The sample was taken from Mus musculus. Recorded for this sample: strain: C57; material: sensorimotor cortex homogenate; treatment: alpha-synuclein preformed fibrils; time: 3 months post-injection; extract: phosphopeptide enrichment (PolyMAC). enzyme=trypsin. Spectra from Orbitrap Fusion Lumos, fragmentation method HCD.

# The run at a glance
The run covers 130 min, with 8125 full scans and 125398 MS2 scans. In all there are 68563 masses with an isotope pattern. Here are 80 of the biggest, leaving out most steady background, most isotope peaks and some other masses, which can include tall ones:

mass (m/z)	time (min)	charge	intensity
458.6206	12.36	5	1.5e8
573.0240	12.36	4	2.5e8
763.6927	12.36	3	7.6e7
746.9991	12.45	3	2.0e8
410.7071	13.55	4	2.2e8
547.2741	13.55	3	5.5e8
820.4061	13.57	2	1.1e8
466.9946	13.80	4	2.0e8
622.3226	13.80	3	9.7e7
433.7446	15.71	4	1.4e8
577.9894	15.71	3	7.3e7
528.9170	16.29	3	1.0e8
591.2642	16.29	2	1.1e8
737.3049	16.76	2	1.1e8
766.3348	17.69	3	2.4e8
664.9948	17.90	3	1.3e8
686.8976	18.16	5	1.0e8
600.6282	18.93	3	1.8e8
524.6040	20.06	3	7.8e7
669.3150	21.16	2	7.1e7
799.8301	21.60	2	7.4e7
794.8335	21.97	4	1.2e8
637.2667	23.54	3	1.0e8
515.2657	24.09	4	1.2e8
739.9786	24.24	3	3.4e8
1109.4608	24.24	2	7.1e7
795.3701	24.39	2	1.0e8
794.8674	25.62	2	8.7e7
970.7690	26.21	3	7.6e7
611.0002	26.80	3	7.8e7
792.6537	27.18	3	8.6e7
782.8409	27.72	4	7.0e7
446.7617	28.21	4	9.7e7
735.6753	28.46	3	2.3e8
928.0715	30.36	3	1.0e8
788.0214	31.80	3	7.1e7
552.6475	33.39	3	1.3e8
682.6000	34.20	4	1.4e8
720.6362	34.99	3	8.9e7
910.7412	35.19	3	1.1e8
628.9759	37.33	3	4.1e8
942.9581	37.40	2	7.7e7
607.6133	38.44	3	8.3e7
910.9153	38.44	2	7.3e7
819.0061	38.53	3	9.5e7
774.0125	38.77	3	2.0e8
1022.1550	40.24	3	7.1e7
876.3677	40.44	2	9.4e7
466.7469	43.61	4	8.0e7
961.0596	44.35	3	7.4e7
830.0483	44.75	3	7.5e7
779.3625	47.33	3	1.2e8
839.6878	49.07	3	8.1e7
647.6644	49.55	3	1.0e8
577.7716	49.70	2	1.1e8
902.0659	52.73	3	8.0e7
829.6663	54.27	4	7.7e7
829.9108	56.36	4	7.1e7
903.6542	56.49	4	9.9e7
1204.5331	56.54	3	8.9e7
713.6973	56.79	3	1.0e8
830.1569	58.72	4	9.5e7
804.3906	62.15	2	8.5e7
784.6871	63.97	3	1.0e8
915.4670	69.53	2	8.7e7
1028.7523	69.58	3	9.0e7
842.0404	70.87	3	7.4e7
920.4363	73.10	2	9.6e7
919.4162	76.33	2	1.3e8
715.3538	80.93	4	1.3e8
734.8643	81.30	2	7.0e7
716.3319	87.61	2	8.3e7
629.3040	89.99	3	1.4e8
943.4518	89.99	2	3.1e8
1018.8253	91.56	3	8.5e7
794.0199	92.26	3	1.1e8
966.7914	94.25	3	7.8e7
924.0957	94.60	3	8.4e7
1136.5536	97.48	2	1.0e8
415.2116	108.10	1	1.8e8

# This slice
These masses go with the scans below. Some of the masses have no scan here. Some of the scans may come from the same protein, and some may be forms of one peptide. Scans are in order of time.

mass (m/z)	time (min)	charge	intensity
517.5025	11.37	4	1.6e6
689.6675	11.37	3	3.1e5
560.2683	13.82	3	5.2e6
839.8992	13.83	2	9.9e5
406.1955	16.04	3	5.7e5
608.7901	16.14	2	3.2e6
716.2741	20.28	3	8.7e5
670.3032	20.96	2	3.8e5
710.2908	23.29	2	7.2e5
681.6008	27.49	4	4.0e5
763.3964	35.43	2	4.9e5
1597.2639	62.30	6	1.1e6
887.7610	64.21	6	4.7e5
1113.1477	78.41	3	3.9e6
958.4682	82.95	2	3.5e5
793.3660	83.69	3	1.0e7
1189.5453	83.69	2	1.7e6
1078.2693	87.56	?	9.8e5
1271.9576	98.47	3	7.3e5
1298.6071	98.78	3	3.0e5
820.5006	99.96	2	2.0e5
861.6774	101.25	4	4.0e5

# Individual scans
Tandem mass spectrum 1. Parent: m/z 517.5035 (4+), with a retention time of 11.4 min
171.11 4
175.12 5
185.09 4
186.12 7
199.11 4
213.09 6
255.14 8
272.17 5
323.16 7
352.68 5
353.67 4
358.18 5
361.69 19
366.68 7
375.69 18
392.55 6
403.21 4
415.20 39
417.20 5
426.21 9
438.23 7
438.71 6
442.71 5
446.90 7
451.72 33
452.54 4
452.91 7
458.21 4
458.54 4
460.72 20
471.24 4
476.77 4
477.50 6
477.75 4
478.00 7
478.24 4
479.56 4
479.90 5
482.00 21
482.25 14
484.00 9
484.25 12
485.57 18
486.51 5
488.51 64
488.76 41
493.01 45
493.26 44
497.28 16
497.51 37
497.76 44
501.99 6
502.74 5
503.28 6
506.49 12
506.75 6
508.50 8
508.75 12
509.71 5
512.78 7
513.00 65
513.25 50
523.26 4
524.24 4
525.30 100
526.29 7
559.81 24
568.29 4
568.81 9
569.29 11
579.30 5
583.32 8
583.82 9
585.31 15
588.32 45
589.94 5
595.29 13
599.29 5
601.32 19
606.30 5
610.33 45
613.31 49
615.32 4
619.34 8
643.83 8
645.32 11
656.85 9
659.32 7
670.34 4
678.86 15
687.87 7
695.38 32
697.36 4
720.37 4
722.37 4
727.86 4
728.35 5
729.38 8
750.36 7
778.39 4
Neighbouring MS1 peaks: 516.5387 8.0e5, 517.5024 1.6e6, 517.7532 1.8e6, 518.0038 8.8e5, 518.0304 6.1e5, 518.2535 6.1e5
Matched peaks: [(175.12, "y1 +R"), (272.17, "y2 +P"), (497.28, "y4 +PQ"), (695.38, "y6 +PT"), (476.77, "y8 2+ +TR"), (525.30, "y9 2+ +P"), (659.32, "y11 2+ +TS[Phospho]"), (727.86, "y12 2+ +H"), (485.57, "y12 3+"), (358.18, "b3 +RSN"), (415.20, "b4 +G"), (613.31, "b6 +PT"), (750.36, "b7 +H"), (375.69, "b7 2+"), (426.21, "b8 2+ +T"), (509.71, "b9 2+ +S[Phospho]"), (458.21, "b12 3+ +PTR"), (524.24, "b14 3+ +PT"), (255.14, "y2-NH3"), (559.81, "y10-H3PO4 2+"), (610.33, "y11-H3PO4 2+"), (678.86, "y12-H3PO4 2+"), (729.38, "y13-H3PO4 2+"), (595.29, "b6-H2O"), (366.68, "b7-H2O 2+"), (417.20, "b8-H2O 2+"), (460.72, "b9-H3PO4 2+"), (585.31, "a6"), (722.37, "a7"), (493.01, "precursor-H3PO4 4+"), (513.00, "precursor-H2O 4+"), (513.25, "precursor-NH3 4+"), (171.11, "PT-CO internal"), (199.11, "PT internal"), (458.54, "b12 3+ iso1"), (493.26, "precursor-H3PO4 4+ iso1"), (728.35, "y12 2+ iso1")]
Call: RSNGPTHTS[Phospho]PTRPTPQPR
Probability: 90%
Next best: RSNGPTHT[Phospho]SPTRPTPQPR, probability 5%
From: Palmdelphin (Palmd, Q9JHU2)

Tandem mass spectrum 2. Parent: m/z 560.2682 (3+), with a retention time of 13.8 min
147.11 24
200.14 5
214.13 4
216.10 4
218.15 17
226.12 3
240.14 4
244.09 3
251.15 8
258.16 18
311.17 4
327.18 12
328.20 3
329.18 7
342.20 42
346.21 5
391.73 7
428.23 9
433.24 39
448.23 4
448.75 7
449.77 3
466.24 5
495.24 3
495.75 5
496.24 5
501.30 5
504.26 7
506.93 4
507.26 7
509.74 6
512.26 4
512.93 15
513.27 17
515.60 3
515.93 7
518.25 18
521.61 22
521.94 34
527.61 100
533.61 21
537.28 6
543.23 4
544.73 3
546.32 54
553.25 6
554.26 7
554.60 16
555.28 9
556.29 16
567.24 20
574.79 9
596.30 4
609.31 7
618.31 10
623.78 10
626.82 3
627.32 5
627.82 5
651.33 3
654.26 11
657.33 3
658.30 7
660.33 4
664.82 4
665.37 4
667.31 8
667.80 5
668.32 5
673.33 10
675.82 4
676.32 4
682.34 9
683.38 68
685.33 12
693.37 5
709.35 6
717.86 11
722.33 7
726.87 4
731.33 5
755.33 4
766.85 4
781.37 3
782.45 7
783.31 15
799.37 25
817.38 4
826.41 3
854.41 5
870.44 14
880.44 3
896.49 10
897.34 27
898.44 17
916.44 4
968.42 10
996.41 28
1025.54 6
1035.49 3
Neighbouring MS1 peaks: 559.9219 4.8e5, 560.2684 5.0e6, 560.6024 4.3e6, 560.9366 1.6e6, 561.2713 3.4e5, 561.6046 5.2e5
Matched peaks: [(147.11, "y1 +K"), (218.15, "y2 +A"), (346.21, "y3 +Q"), (433.24, "y4 +S"), (546.32, "y5 +L"), (683.38, "y6 +H"), (342.20, "y6 2+"), (782.45, "y7 +V"), (391.73, "y7 2+"), (896.49, "y8 +N"), (448.75, "y8 2+"), (1025.54, "y9 +E"), (513.27, "y9 2+"), (627.82, "y11 2+ +TQ"), (258.16, "b2 +RT"), (654.26, "b5 +S[Phospho]TQ"), (783.31, "b6 +E"), (897.34, "b7 +N"), (996.41, "b8 +V"), (567.24, "b9 2+ +H"), (623.78, "b10 2+ +L"), (731.33, "b12 2+ +SQ"), (766.85, "b13 2+ +A"), (200.14, "y2-H2O"), (328.20, "y3-H2O"), (329.18, "y3-NH3"), (665.37, "y6-H2O"), (240.14, "b2-H2O"), (327.18, "b3-H3PO4"), (428.23, "b4-H3PO4"), (556.29, "b5-H3PO4"), (685.33, "b6-H3PO4"), (799.37, "b7-H3PO4"), (898.44, "b8-H3PO4"), (1035.49, "b9-H3PO4"), (518.25, "b9-H3PO4 2+"), (574.79, "b10-H3PO4 2+"), (618.31, "b11-H3PO4 2+"), (658.30, "b11-H2O 2+"), (682.34, "b12-H3PO4 2+"), (722.33, "b12-H2O 2+"), (717.86, "b13-H3PO4 2+"), (968.42, "a8"), (527.61, "precursor-H3PO4 3+"), (554.26, "precursor-H2O 3+"), (554.60, "precursor-NH3 3+"), (216.10, "SQ internal"), (244.09, "EN internal"), (251.15, "HL internal"), (466.24, "HLSQ internal")]
Call: RTS[Phospho]TQENVHLSQAK
Probability: 90%
From: Membrane-bound glycerophospholipid O-acyltransferase 2 (Mboat2, Q8R3I2)

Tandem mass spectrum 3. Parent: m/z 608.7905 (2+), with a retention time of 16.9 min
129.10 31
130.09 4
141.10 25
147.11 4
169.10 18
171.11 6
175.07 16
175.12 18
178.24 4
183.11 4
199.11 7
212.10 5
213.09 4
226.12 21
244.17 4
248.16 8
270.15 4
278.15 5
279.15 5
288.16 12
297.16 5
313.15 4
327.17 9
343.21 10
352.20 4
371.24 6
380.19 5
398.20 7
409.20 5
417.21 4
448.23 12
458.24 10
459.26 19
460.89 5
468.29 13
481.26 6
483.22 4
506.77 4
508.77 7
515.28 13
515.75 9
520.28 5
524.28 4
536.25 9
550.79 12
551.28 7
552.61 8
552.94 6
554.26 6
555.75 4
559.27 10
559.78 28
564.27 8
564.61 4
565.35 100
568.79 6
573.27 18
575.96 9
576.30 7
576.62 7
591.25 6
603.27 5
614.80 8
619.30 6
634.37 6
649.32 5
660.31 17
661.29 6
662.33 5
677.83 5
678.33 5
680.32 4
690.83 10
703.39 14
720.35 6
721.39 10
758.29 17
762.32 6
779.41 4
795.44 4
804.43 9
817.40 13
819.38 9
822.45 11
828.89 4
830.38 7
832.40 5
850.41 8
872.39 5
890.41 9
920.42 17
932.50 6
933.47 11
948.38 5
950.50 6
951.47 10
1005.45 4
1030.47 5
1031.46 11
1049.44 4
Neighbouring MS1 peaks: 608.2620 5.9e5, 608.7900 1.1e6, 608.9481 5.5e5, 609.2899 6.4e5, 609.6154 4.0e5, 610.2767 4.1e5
Matched peaks: [(175.12, "y1 +R"), (371.24, "y3 +PV"), (468.29, "y4 +P"), (565.35, "y5 +P"), (819.38, "y7 +SS[Phospho]"), (920.42, "y8 +T"), (573.27, "y10 2+ +PQ"), (169.10, "b2 +AP"), (297.16, "b3 +Q"), (398.20, "b4 +T"), (634.37, "y6-H3PO4"), (721.39, "y7-H3PO4"), (822.45, "y8-H3PO4"), (950.50, "y9-H3PO4"), (1030.47, "y9-H2O"), (1031.46, "y9-NH3"), (524.28, "y10-H3PO4 2+"), (564.27, "y10-H2O 2+"), (279.15, "b3-H2O"), (380.19, "b4-H2O"), (554.26, "b6-H3PO4"), (141.10, "a2"), (327.17, "PQT internal")]
Call: APQTSS[Phospho]PPPVR
Probability: 95%
From: Serine/arginine repetitive matrix protein 1 (Srrm1, Q52KI8)

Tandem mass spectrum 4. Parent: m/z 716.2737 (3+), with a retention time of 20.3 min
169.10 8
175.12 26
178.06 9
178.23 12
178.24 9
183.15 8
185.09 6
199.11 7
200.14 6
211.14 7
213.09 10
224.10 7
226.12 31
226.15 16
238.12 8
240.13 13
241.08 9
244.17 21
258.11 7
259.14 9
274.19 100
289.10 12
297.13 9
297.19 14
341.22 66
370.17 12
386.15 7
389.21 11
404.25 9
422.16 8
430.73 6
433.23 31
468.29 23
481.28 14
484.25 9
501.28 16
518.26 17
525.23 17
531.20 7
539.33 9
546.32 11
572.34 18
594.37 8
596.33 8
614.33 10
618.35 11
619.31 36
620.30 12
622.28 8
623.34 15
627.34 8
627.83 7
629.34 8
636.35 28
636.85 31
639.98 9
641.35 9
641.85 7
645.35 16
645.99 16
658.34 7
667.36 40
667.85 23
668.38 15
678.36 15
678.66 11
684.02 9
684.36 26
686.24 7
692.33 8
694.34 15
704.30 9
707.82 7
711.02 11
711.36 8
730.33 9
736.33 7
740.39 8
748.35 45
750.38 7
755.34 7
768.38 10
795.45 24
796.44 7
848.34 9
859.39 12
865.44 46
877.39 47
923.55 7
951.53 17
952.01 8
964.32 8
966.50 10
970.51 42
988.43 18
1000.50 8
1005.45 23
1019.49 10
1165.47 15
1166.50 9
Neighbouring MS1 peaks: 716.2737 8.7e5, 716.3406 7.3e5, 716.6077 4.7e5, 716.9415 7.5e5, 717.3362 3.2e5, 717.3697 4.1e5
Matched peaks: [(175.12, "y1 +R"), (274.19, "y2 +V"), (389.21, "y3 +D"), (518.26, "y4 +E"), (619.31, "y5 +T"), (748.35, "y6 +E"), (877.39, "y7 +E"), (1005.45, "y8 +Q"), (1165.47, "y9 +C[Carbamidomethyl]"), (370.17, "b4"), (730.33, "y6-H2O"), (988.43, "y8-NH3"), (224.10, "b3-H2O"), (964.32, "b9-H2O"), (386.15, "PQC[Carbamidomethyl] internal")]
Call: SGPQC[Carbamidomethyl]SS[Phospho]PTC[Carbamidomethyl]QEETEDVR
Probability: 70%
Next best: SGPQC[Carbamidomethyl]S[Phospho]SPTC[Carbamidomethyl]QEETEDVR, probability 25%
From: Palmdelphin (Palmd, Q9JHU2)

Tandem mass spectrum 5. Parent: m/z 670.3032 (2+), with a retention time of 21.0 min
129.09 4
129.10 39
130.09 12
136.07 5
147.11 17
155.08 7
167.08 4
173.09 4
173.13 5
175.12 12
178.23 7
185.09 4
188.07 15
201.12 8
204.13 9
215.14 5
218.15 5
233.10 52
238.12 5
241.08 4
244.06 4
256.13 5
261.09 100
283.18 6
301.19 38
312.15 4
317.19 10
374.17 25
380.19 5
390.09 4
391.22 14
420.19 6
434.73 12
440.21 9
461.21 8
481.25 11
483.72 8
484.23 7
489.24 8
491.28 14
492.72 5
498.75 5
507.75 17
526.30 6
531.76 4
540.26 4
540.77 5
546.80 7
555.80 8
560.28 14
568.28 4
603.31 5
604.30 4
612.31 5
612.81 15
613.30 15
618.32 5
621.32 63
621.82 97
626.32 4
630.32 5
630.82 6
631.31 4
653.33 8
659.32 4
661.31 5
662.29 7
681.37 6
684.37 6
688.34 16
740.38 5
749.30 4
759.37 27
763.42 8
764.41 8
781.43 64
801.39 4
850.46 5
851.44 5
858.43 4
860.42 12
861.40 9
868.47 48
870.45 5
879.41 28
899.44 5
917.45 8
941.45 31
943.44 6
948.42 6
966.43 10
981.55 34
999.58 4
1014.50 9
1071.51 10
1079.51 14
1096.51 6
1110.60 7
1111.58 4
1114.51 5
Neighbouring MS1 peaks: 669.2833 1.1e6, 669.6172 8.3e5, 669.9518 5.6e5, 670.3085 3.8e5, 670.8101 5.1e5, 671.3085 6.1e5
Matched peaks: [(147.11, "y1 +K"), (204.13, "y2 +G"), (301.19, "y3 +P"), (879.41, "y8"), (440.21, "y8 2+"), (966.43, "y9 +S"), (483.72, "y9 2+"), (1079.51, "y10 +L"), (540.26, "y10 2+"), (261.09, "b2 +ME"), (374.17, "b3 +L"), (461.21, "b4 +S"), (801.39, "b7 +PSR"), (129.10, "y1-H2O"), (130.09, "y1-NH3"), (283.18, "y3-H2O"), (684.37, "y7-H3PO4"), (781.43, "y8-H3PO4"), (861.40, "y8-H2O"), (391.22, "y8-H3PO4 2+"), (868.47, "y9-H3PO4"), (948.42, "y9-H2O"), (434.73, "y9-H3PO4 2+"), (981.55, "y10-H3PO4"), (491.28, "y10-H3PO4 2+"), (531.76, "y10-NH3 2+"), (1110.60, "y11-H3PO4"), (555.80, "y11-H3PO4 2+"), (941.45, "b9-H3PO4"), (233.10, "a2"), (621.32, "precursor-H3PO4 2+"), (155.08, "PG internal"), (167.08, "SP-H2O internal"), (173.13, "LS-CO internal"), (185.09, "SP internal"), (201.12, "LS internal")]
Call: MELSPSRAS[Phospho]PGK
Probability: 90%
From: Palmdelphin (Palmd, Q9JHU2)

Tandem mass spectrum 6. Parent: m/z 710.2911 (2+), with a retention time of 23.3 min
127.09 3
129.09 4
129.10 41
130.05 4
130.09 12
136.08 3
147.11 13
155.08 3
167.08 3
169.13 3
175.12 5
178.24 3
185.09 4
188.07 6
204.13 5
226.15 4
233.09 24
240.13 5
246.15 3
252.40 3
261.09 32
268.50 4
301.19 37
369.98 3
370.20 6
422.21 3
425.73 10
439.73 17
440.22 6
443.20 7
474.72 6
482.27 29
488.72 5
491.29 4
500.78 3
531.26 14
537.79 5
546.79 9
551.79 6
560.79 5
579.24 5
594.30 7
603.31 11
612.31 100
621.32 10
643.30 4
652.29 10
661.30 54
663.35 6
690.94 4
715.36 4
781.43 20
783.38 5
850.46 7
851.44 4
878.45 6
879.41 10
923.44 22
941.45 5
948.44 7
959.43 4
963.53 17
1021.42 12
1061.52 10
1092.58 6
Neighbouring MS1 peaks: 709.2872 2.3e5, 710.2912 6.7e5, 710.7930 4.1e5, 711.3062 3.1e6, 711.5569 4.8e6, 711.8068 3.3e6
Relative to scan 5, the neutral mass is about 79.98 Da heavier. Shared peaks include that scan's b2, y1, y2, y3 and y8.
Matched peaks: [(147.11, "y1 +K"), (204.13, "y2 +G"), (301.19, "y3 +P"), (879.41, "y8"), (261.09, "b2 +ME"), (129.10, "y1-H2O"), (130.09, "y1-NH3"), (370.20, "y4-H3PO4"), (781.43, "y8-H3PO4"), (948.44, "y9-H3PO4"), (474.72, "y9-H3PO4 2+"), (1061.52, "y10-H3PO4"), (531.26, "y10-H3PO4 2+"), (443.20, "b4-H3PO4"), (783.38, "b7-H3PO4"), (1021.42, "b9-H3PO4"), (233.09, "a2"), (661.30, "precursor-H3PO4 2+")]
Call: MELS[Phospho]PSRAS[Phospho]PGK
Probability: 95%
Next best: MELS[Phospho]PS[Phospho]RASPGK, probability 5%
From: Palmdelphin (Palmd, Q9JHU2)

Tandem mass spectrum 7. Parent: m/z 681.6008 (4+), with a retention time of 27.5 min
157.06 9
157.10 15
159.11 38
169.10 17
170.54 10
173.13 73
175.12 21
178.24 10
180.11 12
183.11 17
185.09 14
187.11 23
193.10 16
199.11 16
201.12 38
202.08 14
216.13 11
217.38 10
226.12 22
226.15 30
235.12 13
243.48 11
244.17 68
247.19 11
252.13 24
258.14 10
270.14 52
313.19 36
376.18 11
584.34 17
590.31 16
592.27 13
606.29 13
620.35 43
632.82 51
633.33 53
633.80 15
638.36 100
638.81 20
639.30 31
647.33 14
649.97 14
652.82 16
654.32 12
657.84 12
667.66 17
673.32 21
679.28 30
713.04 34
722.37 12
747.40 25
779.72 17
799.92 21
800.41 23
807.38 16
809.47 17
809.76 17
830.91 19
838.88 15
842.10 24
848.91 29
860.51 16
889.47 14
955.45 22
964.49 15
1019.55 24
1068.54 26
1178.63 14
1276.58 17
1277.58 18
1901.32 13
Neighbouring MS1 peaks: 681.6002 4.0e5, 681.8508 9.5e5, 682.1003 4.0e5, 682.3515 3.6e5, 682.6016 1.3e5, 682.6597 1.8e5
Matched peaks: [(244.17, "y2 +PK"), (955.45, "y8"), (1276.58, "y11 +PSH"), (638.81, "y11 2+"), (848.91, "y15 2+"), (1068.54, "y19 2+"), (779.72, "y21 3+ +SN"), (201.12, "b2 +VT"), (590.31, "b17 3+"), (226.15, "y2-H2O"), (313.19, "y3-H3PO4"), (157.10, "y3-H3PO4 2+"), (1178.63, "y11-H3PO4"), (799.92, "y15-H3PO4 2+"), (1019.55, "y19-H3PO4 2+"), (183.11, "b2-H2O"), (270.14, "b3-H2O"), (173.13, "a2"), (639.30, "y11 2+ iso1"), (1277.58, "y11 iso1")]
Call: VTSVSNPTIKPHSVPSHTDLSKS[Phospho]PK
Probability: 90%
From: a variant or close relative of Rho guanine nucleotide exchange factor 7 (Arhgef7, Q9ES28)

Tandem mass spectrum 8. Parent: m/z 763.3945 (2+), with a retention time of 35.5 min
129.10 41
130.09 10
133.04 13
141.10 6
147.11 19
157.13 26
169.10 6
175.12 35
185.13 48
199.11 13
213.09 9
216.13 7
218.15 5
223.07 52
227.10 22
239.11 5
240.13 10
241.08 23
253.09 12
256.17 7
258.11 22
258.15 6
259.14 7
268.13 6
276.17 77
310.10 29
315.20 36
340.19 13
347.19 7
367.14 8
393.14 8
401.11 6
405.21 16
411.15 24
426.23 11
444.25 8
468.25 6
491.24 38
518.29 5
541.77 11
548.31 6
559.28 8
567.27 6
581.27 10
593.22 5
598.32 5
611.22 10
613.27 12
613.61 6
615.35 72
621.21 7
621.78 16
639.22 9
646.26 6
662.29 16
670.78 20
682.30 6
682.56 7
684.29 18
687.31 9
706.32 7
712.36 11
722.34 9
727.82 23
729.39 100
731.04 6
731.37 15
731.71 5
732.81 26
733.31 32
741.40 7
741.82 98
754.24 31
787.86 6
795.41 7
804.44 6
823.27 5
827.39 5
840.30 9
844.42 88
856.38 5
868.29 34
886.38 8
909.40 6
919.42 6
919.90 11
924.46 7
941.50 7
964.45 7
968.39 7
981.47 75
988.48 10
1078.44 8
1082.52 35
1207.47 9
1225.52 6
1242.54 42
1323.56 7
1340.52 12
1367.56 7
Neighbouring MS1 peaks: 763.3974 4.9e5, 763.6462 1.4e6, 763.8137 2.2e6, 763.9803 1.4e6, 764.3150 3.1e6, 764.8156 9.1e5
Matched peaks: no assignments
Call: no confident match

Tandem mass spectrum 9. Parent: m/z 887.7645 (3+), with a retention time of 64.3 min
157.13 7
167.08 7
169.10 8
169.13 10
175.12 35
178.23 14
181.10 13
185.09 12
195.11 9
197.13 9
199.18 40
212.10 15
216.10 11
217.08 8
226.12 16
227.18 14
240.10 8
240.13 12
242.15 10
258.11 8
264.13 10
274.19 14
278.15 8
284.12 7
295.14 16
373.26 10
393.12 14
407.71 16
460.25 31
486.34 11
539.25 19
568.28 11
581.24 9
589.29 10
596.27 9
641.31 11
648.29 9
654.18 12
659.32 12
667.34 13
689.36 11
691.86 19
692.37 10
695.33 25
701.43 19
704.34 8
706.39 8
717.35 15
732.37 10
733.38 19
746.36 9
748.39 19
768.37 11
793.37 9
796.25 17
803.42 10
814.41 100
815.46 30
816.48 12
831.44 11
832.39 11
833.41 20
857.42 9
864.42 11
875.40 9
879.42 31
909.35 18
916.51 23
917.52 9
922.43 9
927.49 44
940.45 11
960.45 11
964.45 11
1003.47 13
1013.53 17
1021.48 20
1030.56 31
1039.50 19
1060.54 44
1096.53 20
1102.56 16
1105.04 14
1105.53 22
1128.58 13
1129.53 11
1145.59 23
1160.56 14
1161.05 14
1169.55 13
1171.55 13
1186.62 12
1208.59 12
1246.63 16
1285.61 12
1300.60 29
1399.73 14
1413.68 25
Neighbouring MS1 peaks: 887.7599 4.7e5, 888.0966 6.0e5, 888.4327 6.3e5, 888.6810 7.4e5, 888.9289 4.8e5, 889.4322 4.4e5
Matched peaks: [(175.12, "y1 +R"), (274.19, "y2 +V"), (373.26, "y3 +V"), (486.34, "y4 +L"), (701.43, "y6 +SQ"), (815.46, "y7 +N"), (916.51, "y8 +T"), (1030.56, "y9 +N"), (1145.59, "y10 +D"), (1246.63, "y11 +T"), (227.18, "b2 +LL"), (1169.55, "b9"), (1013.53, "y9-NH3"), (1128.58, "y10-NH3"), (1105.04, "y19-H3PO4 2+"), (1186.62, "b10-H3PO4"), (659.32, "b11-H3PO4 2+"), (1039.50, "b18-H3PO4 2+"), (199.18, "a2")]
Call: LLQS[Phospho]QYRSLDMTDNTNSQLVVR
Probability: 65%
Next best: LLQSQYRS[Phospho]LDMTDNTNSQLVVR, probability 35%
From: Rho guanine nucleotide exchange factor 7 (Arhgef7, Q9ES28)

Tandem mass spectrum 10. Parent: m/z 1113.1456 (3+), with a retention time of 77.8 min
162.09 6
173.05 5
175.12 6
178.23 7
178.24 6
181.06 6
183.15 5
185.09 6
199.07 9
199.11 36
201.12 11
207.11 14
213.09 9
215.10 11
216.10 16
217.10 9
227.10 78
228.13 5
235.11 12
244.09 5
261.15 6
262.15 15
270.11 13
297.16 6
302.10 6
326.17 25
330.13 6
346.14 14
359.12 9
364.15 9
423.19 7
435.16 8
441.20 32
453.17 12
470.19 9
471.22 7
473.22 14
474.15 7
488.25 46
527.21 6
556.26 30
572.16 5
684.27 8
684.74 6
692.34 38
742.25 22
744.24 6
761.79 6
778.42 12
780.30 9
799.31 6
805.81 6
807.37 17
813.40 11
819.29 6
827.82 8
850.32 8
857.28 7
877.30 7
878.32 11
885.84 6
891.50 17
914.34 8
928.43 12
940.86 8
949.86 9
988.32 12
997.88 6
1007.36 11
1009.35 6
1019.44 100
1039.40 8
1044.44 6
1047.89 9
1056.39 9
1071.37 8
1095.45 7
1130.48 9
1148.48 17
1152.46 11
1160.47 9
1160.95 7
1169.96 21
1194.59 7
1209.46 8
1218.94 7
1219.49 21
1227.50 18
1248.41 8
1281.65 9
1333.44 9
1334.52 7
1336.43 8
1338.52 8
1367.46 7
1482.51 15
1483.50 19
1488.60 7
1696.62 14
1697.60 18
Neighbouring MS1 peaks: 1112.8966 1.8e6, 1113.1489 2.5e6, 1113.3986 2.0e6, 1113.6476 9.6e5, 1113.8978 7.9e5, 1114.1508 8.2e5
Matched peaks: [(175.12, "y1 +R"), (262.15, "y2 +S"), (488.25, "y4 +PE"), (692.34, "y6 +GF"), (807.37, "y7 +D"), (1019.44, "y9 +PD"), (1148.48, "y10 +E"), (216.10, "b2 +SQ"), (778.42, "b7"), (891.50, "b8 +I"), (1194.59, "b11 +GMD"), (813.40, "b16 2+"), (471.22, "y4-NH3"), (1130.48, "y10-H2O"), (199.07, "b2-NH3"), (244.09, "GDA internal"), (270.11, "PGD internal"), (470.19, "PGDAE internal")]
Call: SQLQALHIGMDSSSIGS[Phospho]GPGDAEPDDGFPESR
Probability: 50%
Next best: SQLQALHIGMDSSS[Phospho]IGSGPGDAEPDDGFPESR, probability 15%; SQLQALHIGMDS[Phospho]SSIGSGPGDAEPDDGFPESR, probability 15%; SQLQALHIGMDSS[Phospho]SIGSGPGDAEPDDGFPESR, probability 10%
From: Rho-associated protein kinase 2 (Rock2, P70336)

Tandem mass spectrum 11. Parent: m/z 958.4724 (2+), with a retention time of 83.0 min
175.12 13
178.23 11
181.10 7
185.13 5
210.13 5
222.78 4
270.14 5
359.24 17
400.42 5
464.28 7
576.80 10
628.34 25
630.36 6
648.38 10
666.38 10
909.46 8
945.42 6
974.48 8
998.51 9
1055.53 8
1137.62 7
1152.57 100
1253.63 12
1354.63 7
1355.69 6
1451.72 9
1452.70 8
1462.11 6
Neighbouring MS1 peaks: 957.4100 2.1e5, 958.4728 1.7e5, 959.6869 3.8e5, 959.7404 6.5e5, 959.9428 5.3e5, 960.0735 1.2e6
Matched peaks: [(175.12, "y1 +R"), (359.24, "y3 +AL"), (628.34, "y6 +PGD"), (998.51, "y9 +PSW"), (1055.53, "y10 +G"), (1152.57, "y11 +P"), (576.80, "y11 2+"), (1253.63, "y12 +T"), (1451.72, "y14 +PT"), (185.13, "b2 +LA"), (464.28, "b5-H3PO4"), (666.38, "b7-H3PO4"), (909.46, "precursor-H3PO4 2+")]
Call: LAIS[Phospho]PTTPGPSWPGDALR
Probability: 98%
From: Neurochondrin (Ncdn, Q9Z0E0)

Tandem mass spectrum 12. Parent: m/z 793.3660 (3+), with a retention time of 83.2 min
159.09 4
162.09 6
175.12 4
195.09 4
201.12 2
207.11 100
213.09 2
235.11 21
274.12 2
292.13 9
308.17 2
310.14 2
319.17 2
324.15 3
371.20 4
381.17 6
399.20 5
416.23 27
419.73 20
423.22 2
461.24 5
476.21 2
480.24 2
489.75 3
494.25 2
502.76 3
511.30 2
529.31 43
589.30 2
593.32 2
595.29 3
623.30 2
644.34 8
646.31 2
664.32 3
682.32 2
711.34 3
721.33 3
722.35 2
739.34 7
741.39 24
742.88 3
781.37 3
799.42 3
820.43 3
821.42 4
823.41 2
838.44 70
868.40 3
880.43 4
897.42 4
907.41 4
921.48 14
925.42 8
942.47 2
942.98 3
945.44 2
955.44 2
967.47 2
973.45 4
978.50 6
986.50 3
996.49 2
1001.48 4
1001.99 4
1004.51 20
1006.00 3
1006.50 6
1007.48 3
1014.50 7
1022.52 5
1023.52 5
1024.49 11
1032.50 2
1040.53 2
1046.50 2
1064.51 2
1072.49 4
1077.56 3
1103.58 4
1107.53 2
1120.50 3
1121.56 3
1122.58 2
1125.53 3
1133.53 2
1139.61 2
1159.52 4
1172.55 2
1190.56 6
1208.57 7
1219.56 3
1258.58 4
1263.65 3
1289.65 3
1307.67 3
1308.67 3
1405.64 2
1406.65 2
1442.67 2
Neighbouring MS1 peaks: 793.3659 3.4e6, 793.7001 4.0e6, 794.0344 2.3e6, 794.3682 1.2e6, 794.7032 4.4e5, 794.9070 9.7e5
Matched peaks: [(175.12, "y1 +R"), (319.17, "y3 +GS"), (416.23, "y4 +P"), (529.31, "y5 +I"), (644.34, "y6 +D"), (741.39, "y7 +P"), (371.20, "y7 2+"), (838.44, "y8 +P"), (419.73, "y8 2+"), (1120.50, "y10 +TT[Phospho]"), (1405.64, "y12 +WV"), (1072.49, "y20 2+"), (235.11, "b2 +SF"), (292.13, "b3 +G"), (973.45, "b10"), (1159.52, "b11 +W"), (1258.58, "b12 +V"), (399.20, "y4-NH3"), (511.30, "y5-H2O"), (820.43, "y8-H2O"), (821.42, "y8-NH3"), (921.48, "y9-H3PO4"), (461.24, "y9-H3PO4 2+"), (1022.52, "y10-H3PO4"), (1307.67, "y12-H3PO4"), (1023.52, "y20-H3PO4 2+"), (274.12, "b3-H2O"), (955.44, "b10-H2O"), (1442.67, "b14-H3PO4"), (207.11, "a2"), (945.44, "a10"), (195.09, "GH internal"), (201.12, "VT internal"), (213.09, "PD internal"), (308.17, "LGH internal"), (310.14, "PPD internal"), (324.15, "HW internal"), (381.17, "GHW internal"), (480.24, "GHWV internal"), (494.25, "LGHW internal"), (159.09, "imm(W)"), (1308.67, "y12-H3PO4 iso1"), (1406.65, "y12 iso1")]
Call: SFGSGTELGHWVTT[Phospho]PPDIPGSR
Probability: 98%
From: Mitochondrial outer membrane protein SLC25A46 (Slc25a46, Q9CQS4)

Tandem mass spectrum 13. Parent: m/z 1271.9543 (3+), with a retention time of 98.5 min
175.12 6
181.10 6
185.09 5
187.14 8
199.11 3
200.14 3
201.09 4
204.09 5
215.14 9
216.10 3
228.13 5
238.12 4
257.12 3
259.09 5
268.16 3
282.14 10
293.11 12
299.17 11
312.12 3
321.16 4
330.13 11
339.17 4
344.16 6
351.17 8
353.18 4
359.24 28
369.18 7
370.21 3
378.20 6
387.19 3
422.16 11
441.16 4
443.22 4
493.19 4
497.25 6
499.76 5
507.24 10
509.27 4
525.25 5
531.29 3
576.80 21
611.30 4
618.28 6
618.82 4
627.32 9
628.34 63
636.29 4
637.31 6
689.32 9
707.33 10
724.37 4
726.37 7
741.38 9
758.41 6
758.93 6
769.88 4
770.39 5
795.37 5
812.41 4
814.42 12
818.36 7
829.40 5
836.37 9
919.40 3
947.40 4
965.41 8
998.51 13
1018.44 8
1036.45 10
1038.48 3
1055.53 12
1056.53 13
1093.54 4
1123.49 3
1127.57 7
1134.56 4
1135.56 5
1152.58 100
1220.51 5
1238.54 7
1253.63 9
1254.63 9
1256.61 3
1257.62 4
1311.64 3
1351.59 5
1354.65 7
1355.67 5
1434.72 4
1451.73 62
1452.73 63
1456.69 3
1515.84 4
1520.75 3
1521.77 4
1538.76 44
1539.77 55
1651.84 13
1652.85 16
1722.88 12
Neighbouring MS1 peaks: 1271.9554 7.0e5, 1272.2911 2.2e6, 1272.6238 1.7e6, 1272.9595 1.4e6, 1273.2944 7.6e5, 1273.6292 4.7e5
Against scan 11, this peptide measures about 1897.91 Da heavier. Recurring here: scan 11's y3, y6, y9, y10, y11, y11 2+, y12 and y14.
Matched peaks: [(175.12, "y1 +R"), (359.24, "y3 +AL"), (531.29, "y5 +GD"), (628.34, "y6 +P"), (814.42, "y7 +W"), (998.51, "y9 +PS"), (499.76, "y9 2+"), (1055.53, "y10 +G"), (1152.58, "y11 +P"), (576.80, "y11 2+"), (1253.63, "y12 +T"), (627.32, "y12 2+"), (1451.73, "y14 +PT"), (726.37, "y14 2+"), (1538.76, "y15 +S"), (769.88, "y15 2+"), (1651.84, "y16 +I"), (1722.88, "y17 +A"), (215.14, "b2 +TL"), (378.20, "b3 +Y"), (507.24, "b4 +E"), (636.29, "b5 +E"), (707.33, "b6 +A"), (836.37, "b7 +E"), (965.41, "b8 +E"), (1036.45, "b9 +A"), (1351.59, "b12 +SDI"), (1134.56, "y11-H2O"), (1135.56, "y11-NH3"), (1520.75, "y15-H2O"), (618.28, "b5-H2O"), (689.32, "b6-H2O"), (818.36, "b7-H2O"), (947.40, "b8-H2O"), (1018.44, "b9-H2O"), (187.14, "a2"), (181.10, "PT-H2O internal"), (185.09, "SP internal"), (199.11, "PT internal"), (200.14, "QV-CO internal"), (201.09, "EA internal"), (216.10, "SQ internal"), (228.13, "QV internal"), (257.12, "QQ internal"), (259.09, "EE internal"), (293.11, "YE internal"), (299.17, "QVA internal"), (312.12, "EEA-H2O internal"), (330.13, "EEA internal"), (339.17, "PGPS internal"), (344.16, "SQQ internal"), (353.18, "TPGP internal"), (370.21, "ANLA internal"), (422.16, "YEE internal"), (443.22, "SQQV internal"), (493.19, "YEEA internal"), (525.25, "PGPSW internal"), (770.39, "y15 2+ iso1"), (1056.53, "y10 iso1"), (1254.63, "y12 iso1"), (1452.73, "y14 iso1"), (1539.77, "y15 iso1"), (1652.85, "y16 iso1")]
Call: TLYEEAEEASDISQQVANLAISPTTPGPSWPGDALR
Probability: 99%
From: Neurochondrin (Ncdn, Q9Z0E0)

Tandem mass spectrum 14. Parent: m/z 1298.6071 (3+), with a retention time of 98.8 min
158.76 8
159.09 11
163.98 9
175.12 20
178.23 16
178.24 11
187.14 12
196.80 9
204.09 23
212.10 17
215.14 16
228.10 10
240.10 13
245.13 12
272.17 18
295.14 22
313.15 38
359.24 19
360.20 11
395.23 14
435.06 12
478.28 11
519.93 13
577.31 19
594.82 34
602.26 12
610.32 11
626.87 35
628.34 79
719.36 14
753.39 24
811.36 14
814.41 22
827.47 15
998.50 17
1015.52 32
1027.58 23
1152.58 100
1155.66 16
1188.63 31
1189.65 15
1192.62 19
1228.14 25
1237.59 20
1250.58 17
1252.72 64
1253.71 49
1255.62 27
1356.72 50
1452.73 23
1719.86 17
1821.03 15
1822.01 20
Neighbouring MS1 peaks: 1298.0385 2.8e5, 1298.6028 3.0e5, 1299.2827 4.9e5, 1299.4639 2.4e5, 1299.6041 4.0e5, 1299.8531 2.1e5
Matched peaks: [(175.12, "y1 +R"), (359.24, "y3 +AL"), (628.34, "y6 +PGD"), (814.41, "y7 +W"), (998.50, "y9 +PS"), (1152.58, "y11 +PG"), (215.14, "b2 +TL"), (360.20, "b3-H2O"), (187.14, "a2"), (159.09, "imm(W)")]
Call: TLYEEAEEASDISQQVANLAIS[Phospho]PTTPGPSWPGDALR
Probability: 30%
Next best: TLYEEAEEASDISQQVANLAISPTT[Phospho]PGPSWPGDALR, probability 15%; TLYEEAEEAS[Phospho]DISQQVANLAISPTTPGPSWPGDALR, probability 5%
From: Neurochondrin (Ncdn, Q9Z0E0), if the peptide is right

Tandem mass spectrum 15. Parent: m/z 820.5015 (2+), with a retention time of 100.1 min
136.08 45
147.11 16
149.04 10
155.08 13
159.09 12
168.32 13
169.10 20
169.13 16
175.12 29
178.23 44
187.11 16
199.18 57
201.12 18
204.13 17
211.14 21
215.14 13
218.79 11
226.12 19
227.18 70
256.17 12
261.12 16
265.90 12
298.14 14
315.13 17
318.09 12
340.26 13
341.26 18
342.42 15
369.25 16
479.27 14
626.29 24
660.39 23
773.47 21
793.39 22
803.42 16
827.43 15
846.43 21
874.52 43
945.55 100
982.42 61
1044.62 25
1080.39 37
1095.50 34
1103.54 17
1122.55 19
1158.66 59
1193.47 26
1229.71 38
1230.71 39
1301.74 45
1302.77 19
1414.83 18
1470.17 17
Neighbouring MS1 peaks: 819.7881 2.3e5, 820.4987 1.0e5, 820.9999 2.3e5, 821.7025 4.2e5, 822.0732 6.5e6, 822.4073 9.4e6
Matched peaks: [(175.12, "y1 +R"), (660.39, "y6"), (773.47, "y7 +L"), (874.52, "y8 +T"), (945.55, "y9 +A"), (1044.62, "y10 +V"), (1158.66, "y11 +N"), (1229.71, "y12 +A"), (227.18, "b2 +LL"), (340.26, "b3 +L"), (199.18, "a2"), (256.17, "LAA internal"), (369.25, "LLAA internal"), (1230.71, "y12 iso1")]
Call: LLLAANVATLGLLMAR
Probability: 99%
From: Neurochondrin (Ncdn, Q9Z0E0)

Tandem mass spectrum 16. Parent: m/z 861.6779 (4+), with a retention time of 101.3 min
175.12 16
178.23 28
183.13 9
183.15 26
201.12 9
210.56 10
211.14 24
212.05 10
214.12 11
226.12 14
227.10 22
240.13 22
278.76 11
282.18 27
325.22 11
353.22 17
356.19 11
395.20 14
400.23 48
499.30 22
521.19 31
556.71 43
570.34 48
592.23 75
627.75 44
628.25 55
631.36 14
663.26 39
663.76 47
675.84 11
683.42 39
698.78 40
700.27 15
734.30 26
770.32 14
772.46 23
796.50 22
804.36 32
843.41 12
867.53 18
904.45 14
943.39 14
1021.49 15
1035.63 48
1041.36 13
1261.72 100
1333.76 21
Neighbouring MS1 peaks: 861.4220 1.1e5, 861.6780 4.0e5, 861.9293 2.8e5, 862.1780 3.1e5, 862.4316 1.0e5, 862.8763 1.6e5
Matched peaks: [(175.12, "y1 +R"), (400.23, "y4 +PGA"), (499.30, "y5 +V"), (570.34, "y6 +A"), (683.42, "y7 +L"), (796.50, "y8 +L"), (867.53, "y9 +A"), (1035.63, "y11 +PA"), (1261.72, "y13 +PE"), (631.36, "y13 2+"), (1041.36, "b10"), (943.39, "b10-H3PO4"), (214.12, "AAA internal"), (226.12, "PGA internal"), (240.13, "PAA internal"), (282.18, "PLA internal")]
Call: TNS[Phospho]IC[Carbamidomethyl]DGAAAAAAAAAAASGFPLAPEPAALLAVPGAR at M+1
Probability: 55%
Next best: T[Phospho]NSIC[Carbamidomethyl]DGAAAAAAAAAAASGFPLAPEPAALLAVPGAR at M+1, probability 35%
From: F-box only protein 41 (Fbxo41, Q6NS60)

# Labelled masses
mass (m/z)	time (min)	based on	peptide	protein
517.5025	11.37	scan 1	RSNGPTHTS[Phospho]PTRPTPQPR (site uncertain)	Palmd
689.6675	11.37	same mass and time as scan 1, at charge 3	RSNGPTHTS[Phospho]PTRPTPQPR (site uncertain)	Palmd
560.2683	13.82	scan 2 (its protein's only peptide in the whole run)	RTS[Phospho]TQENVHLSQAK	Mboat2 (rests on one peptide)
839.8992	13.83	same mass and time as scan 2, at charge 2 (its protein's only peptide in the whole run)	RTS[Phospho]TQENVHLSQAK	Mboat2 (rests on one peptide)
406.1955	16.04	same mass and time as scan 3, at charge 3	APQTSS[Phospho]PPPVR	Srrm1
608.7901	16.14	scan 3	APQTSS[Phospho]PPPVR	Srrm1
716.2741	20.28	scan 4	SGPQC[Carbamidomethyl]SS[Phospho]PTC[Carbamidomethyl]QEETEDVR (site uncertain)	Palmd
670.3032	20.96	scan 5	MELSPSRAS[Phospho]PGK	Palmd
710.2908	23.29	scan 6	MELS[Phospho]PSRAS[Phospho]PGK (site uncertain)	Palmd
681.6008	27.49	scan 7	VTSVSNPTIKPHSVPSHTDLSKS[Phospho]PK	a variant or close relative of Arhgef7
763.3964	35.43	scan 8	unknown	-
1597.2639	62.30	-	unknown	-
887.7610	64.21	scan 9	LLQS[Phospho]QYRSLDMTDNTNSQLVVR (site uncertain)	Arhgef7
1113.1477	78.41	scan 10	SQLQALHIGMDSSSIGS[Phospho]GPGDAEPDDGFPESR (site uncertain)	Rock2
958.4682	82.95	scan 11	LAIS[Phospho]PTTPGPSWPGDALR	Ncdn
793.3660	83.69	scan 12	SFGSGTELGHWVTT[Phospho]PPDIPGSR	Slc25a46
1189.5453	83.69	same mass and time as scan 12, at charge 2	SFGSGTELGHWVTT[Phospho]PPDIPGSR	Slc25a46
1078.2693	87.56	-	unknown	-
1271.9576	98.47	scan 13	TLYEEAEEASDISQQVANLAISPTTPGPSWPGDALR	Ncdn
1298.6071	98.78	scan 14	TLYEEAEEASDISQQVANLAIS[Phospho]PTTPGPSWPGDALR (only a guess)	Ncdn, if the peptide is right
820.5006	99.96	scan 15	LLLAANVATLGLLMAR	Ncdn
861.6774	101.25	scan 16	TNS[Phospho]IC[Carbamidomethyl]DGAAAAAAAAAAASGFPLAPEPAALLAVPGAR at M+1 (site uncertain)	Fbxo41

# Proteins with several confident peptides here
- Scans 1, 4, 5 and 6: 3 peptides of Palmdelphin (Palmd, Q9JHU2). These scans cover residues 313-330 and 367-396 of its 551 residues.
- Scans 7 and 9: 2 peptides of Rho guanine nucleotide exchange factor 7 (Arhgef7, Q9ES28) or of its close relatives.
- Scans 11, 13 and 15: 3 peptides of Neurochondrin (Ncdn, Q9Z0E0). These scans cover residues 427-462 and 563-578 of its 729 residues. Scan 14 may belong here too.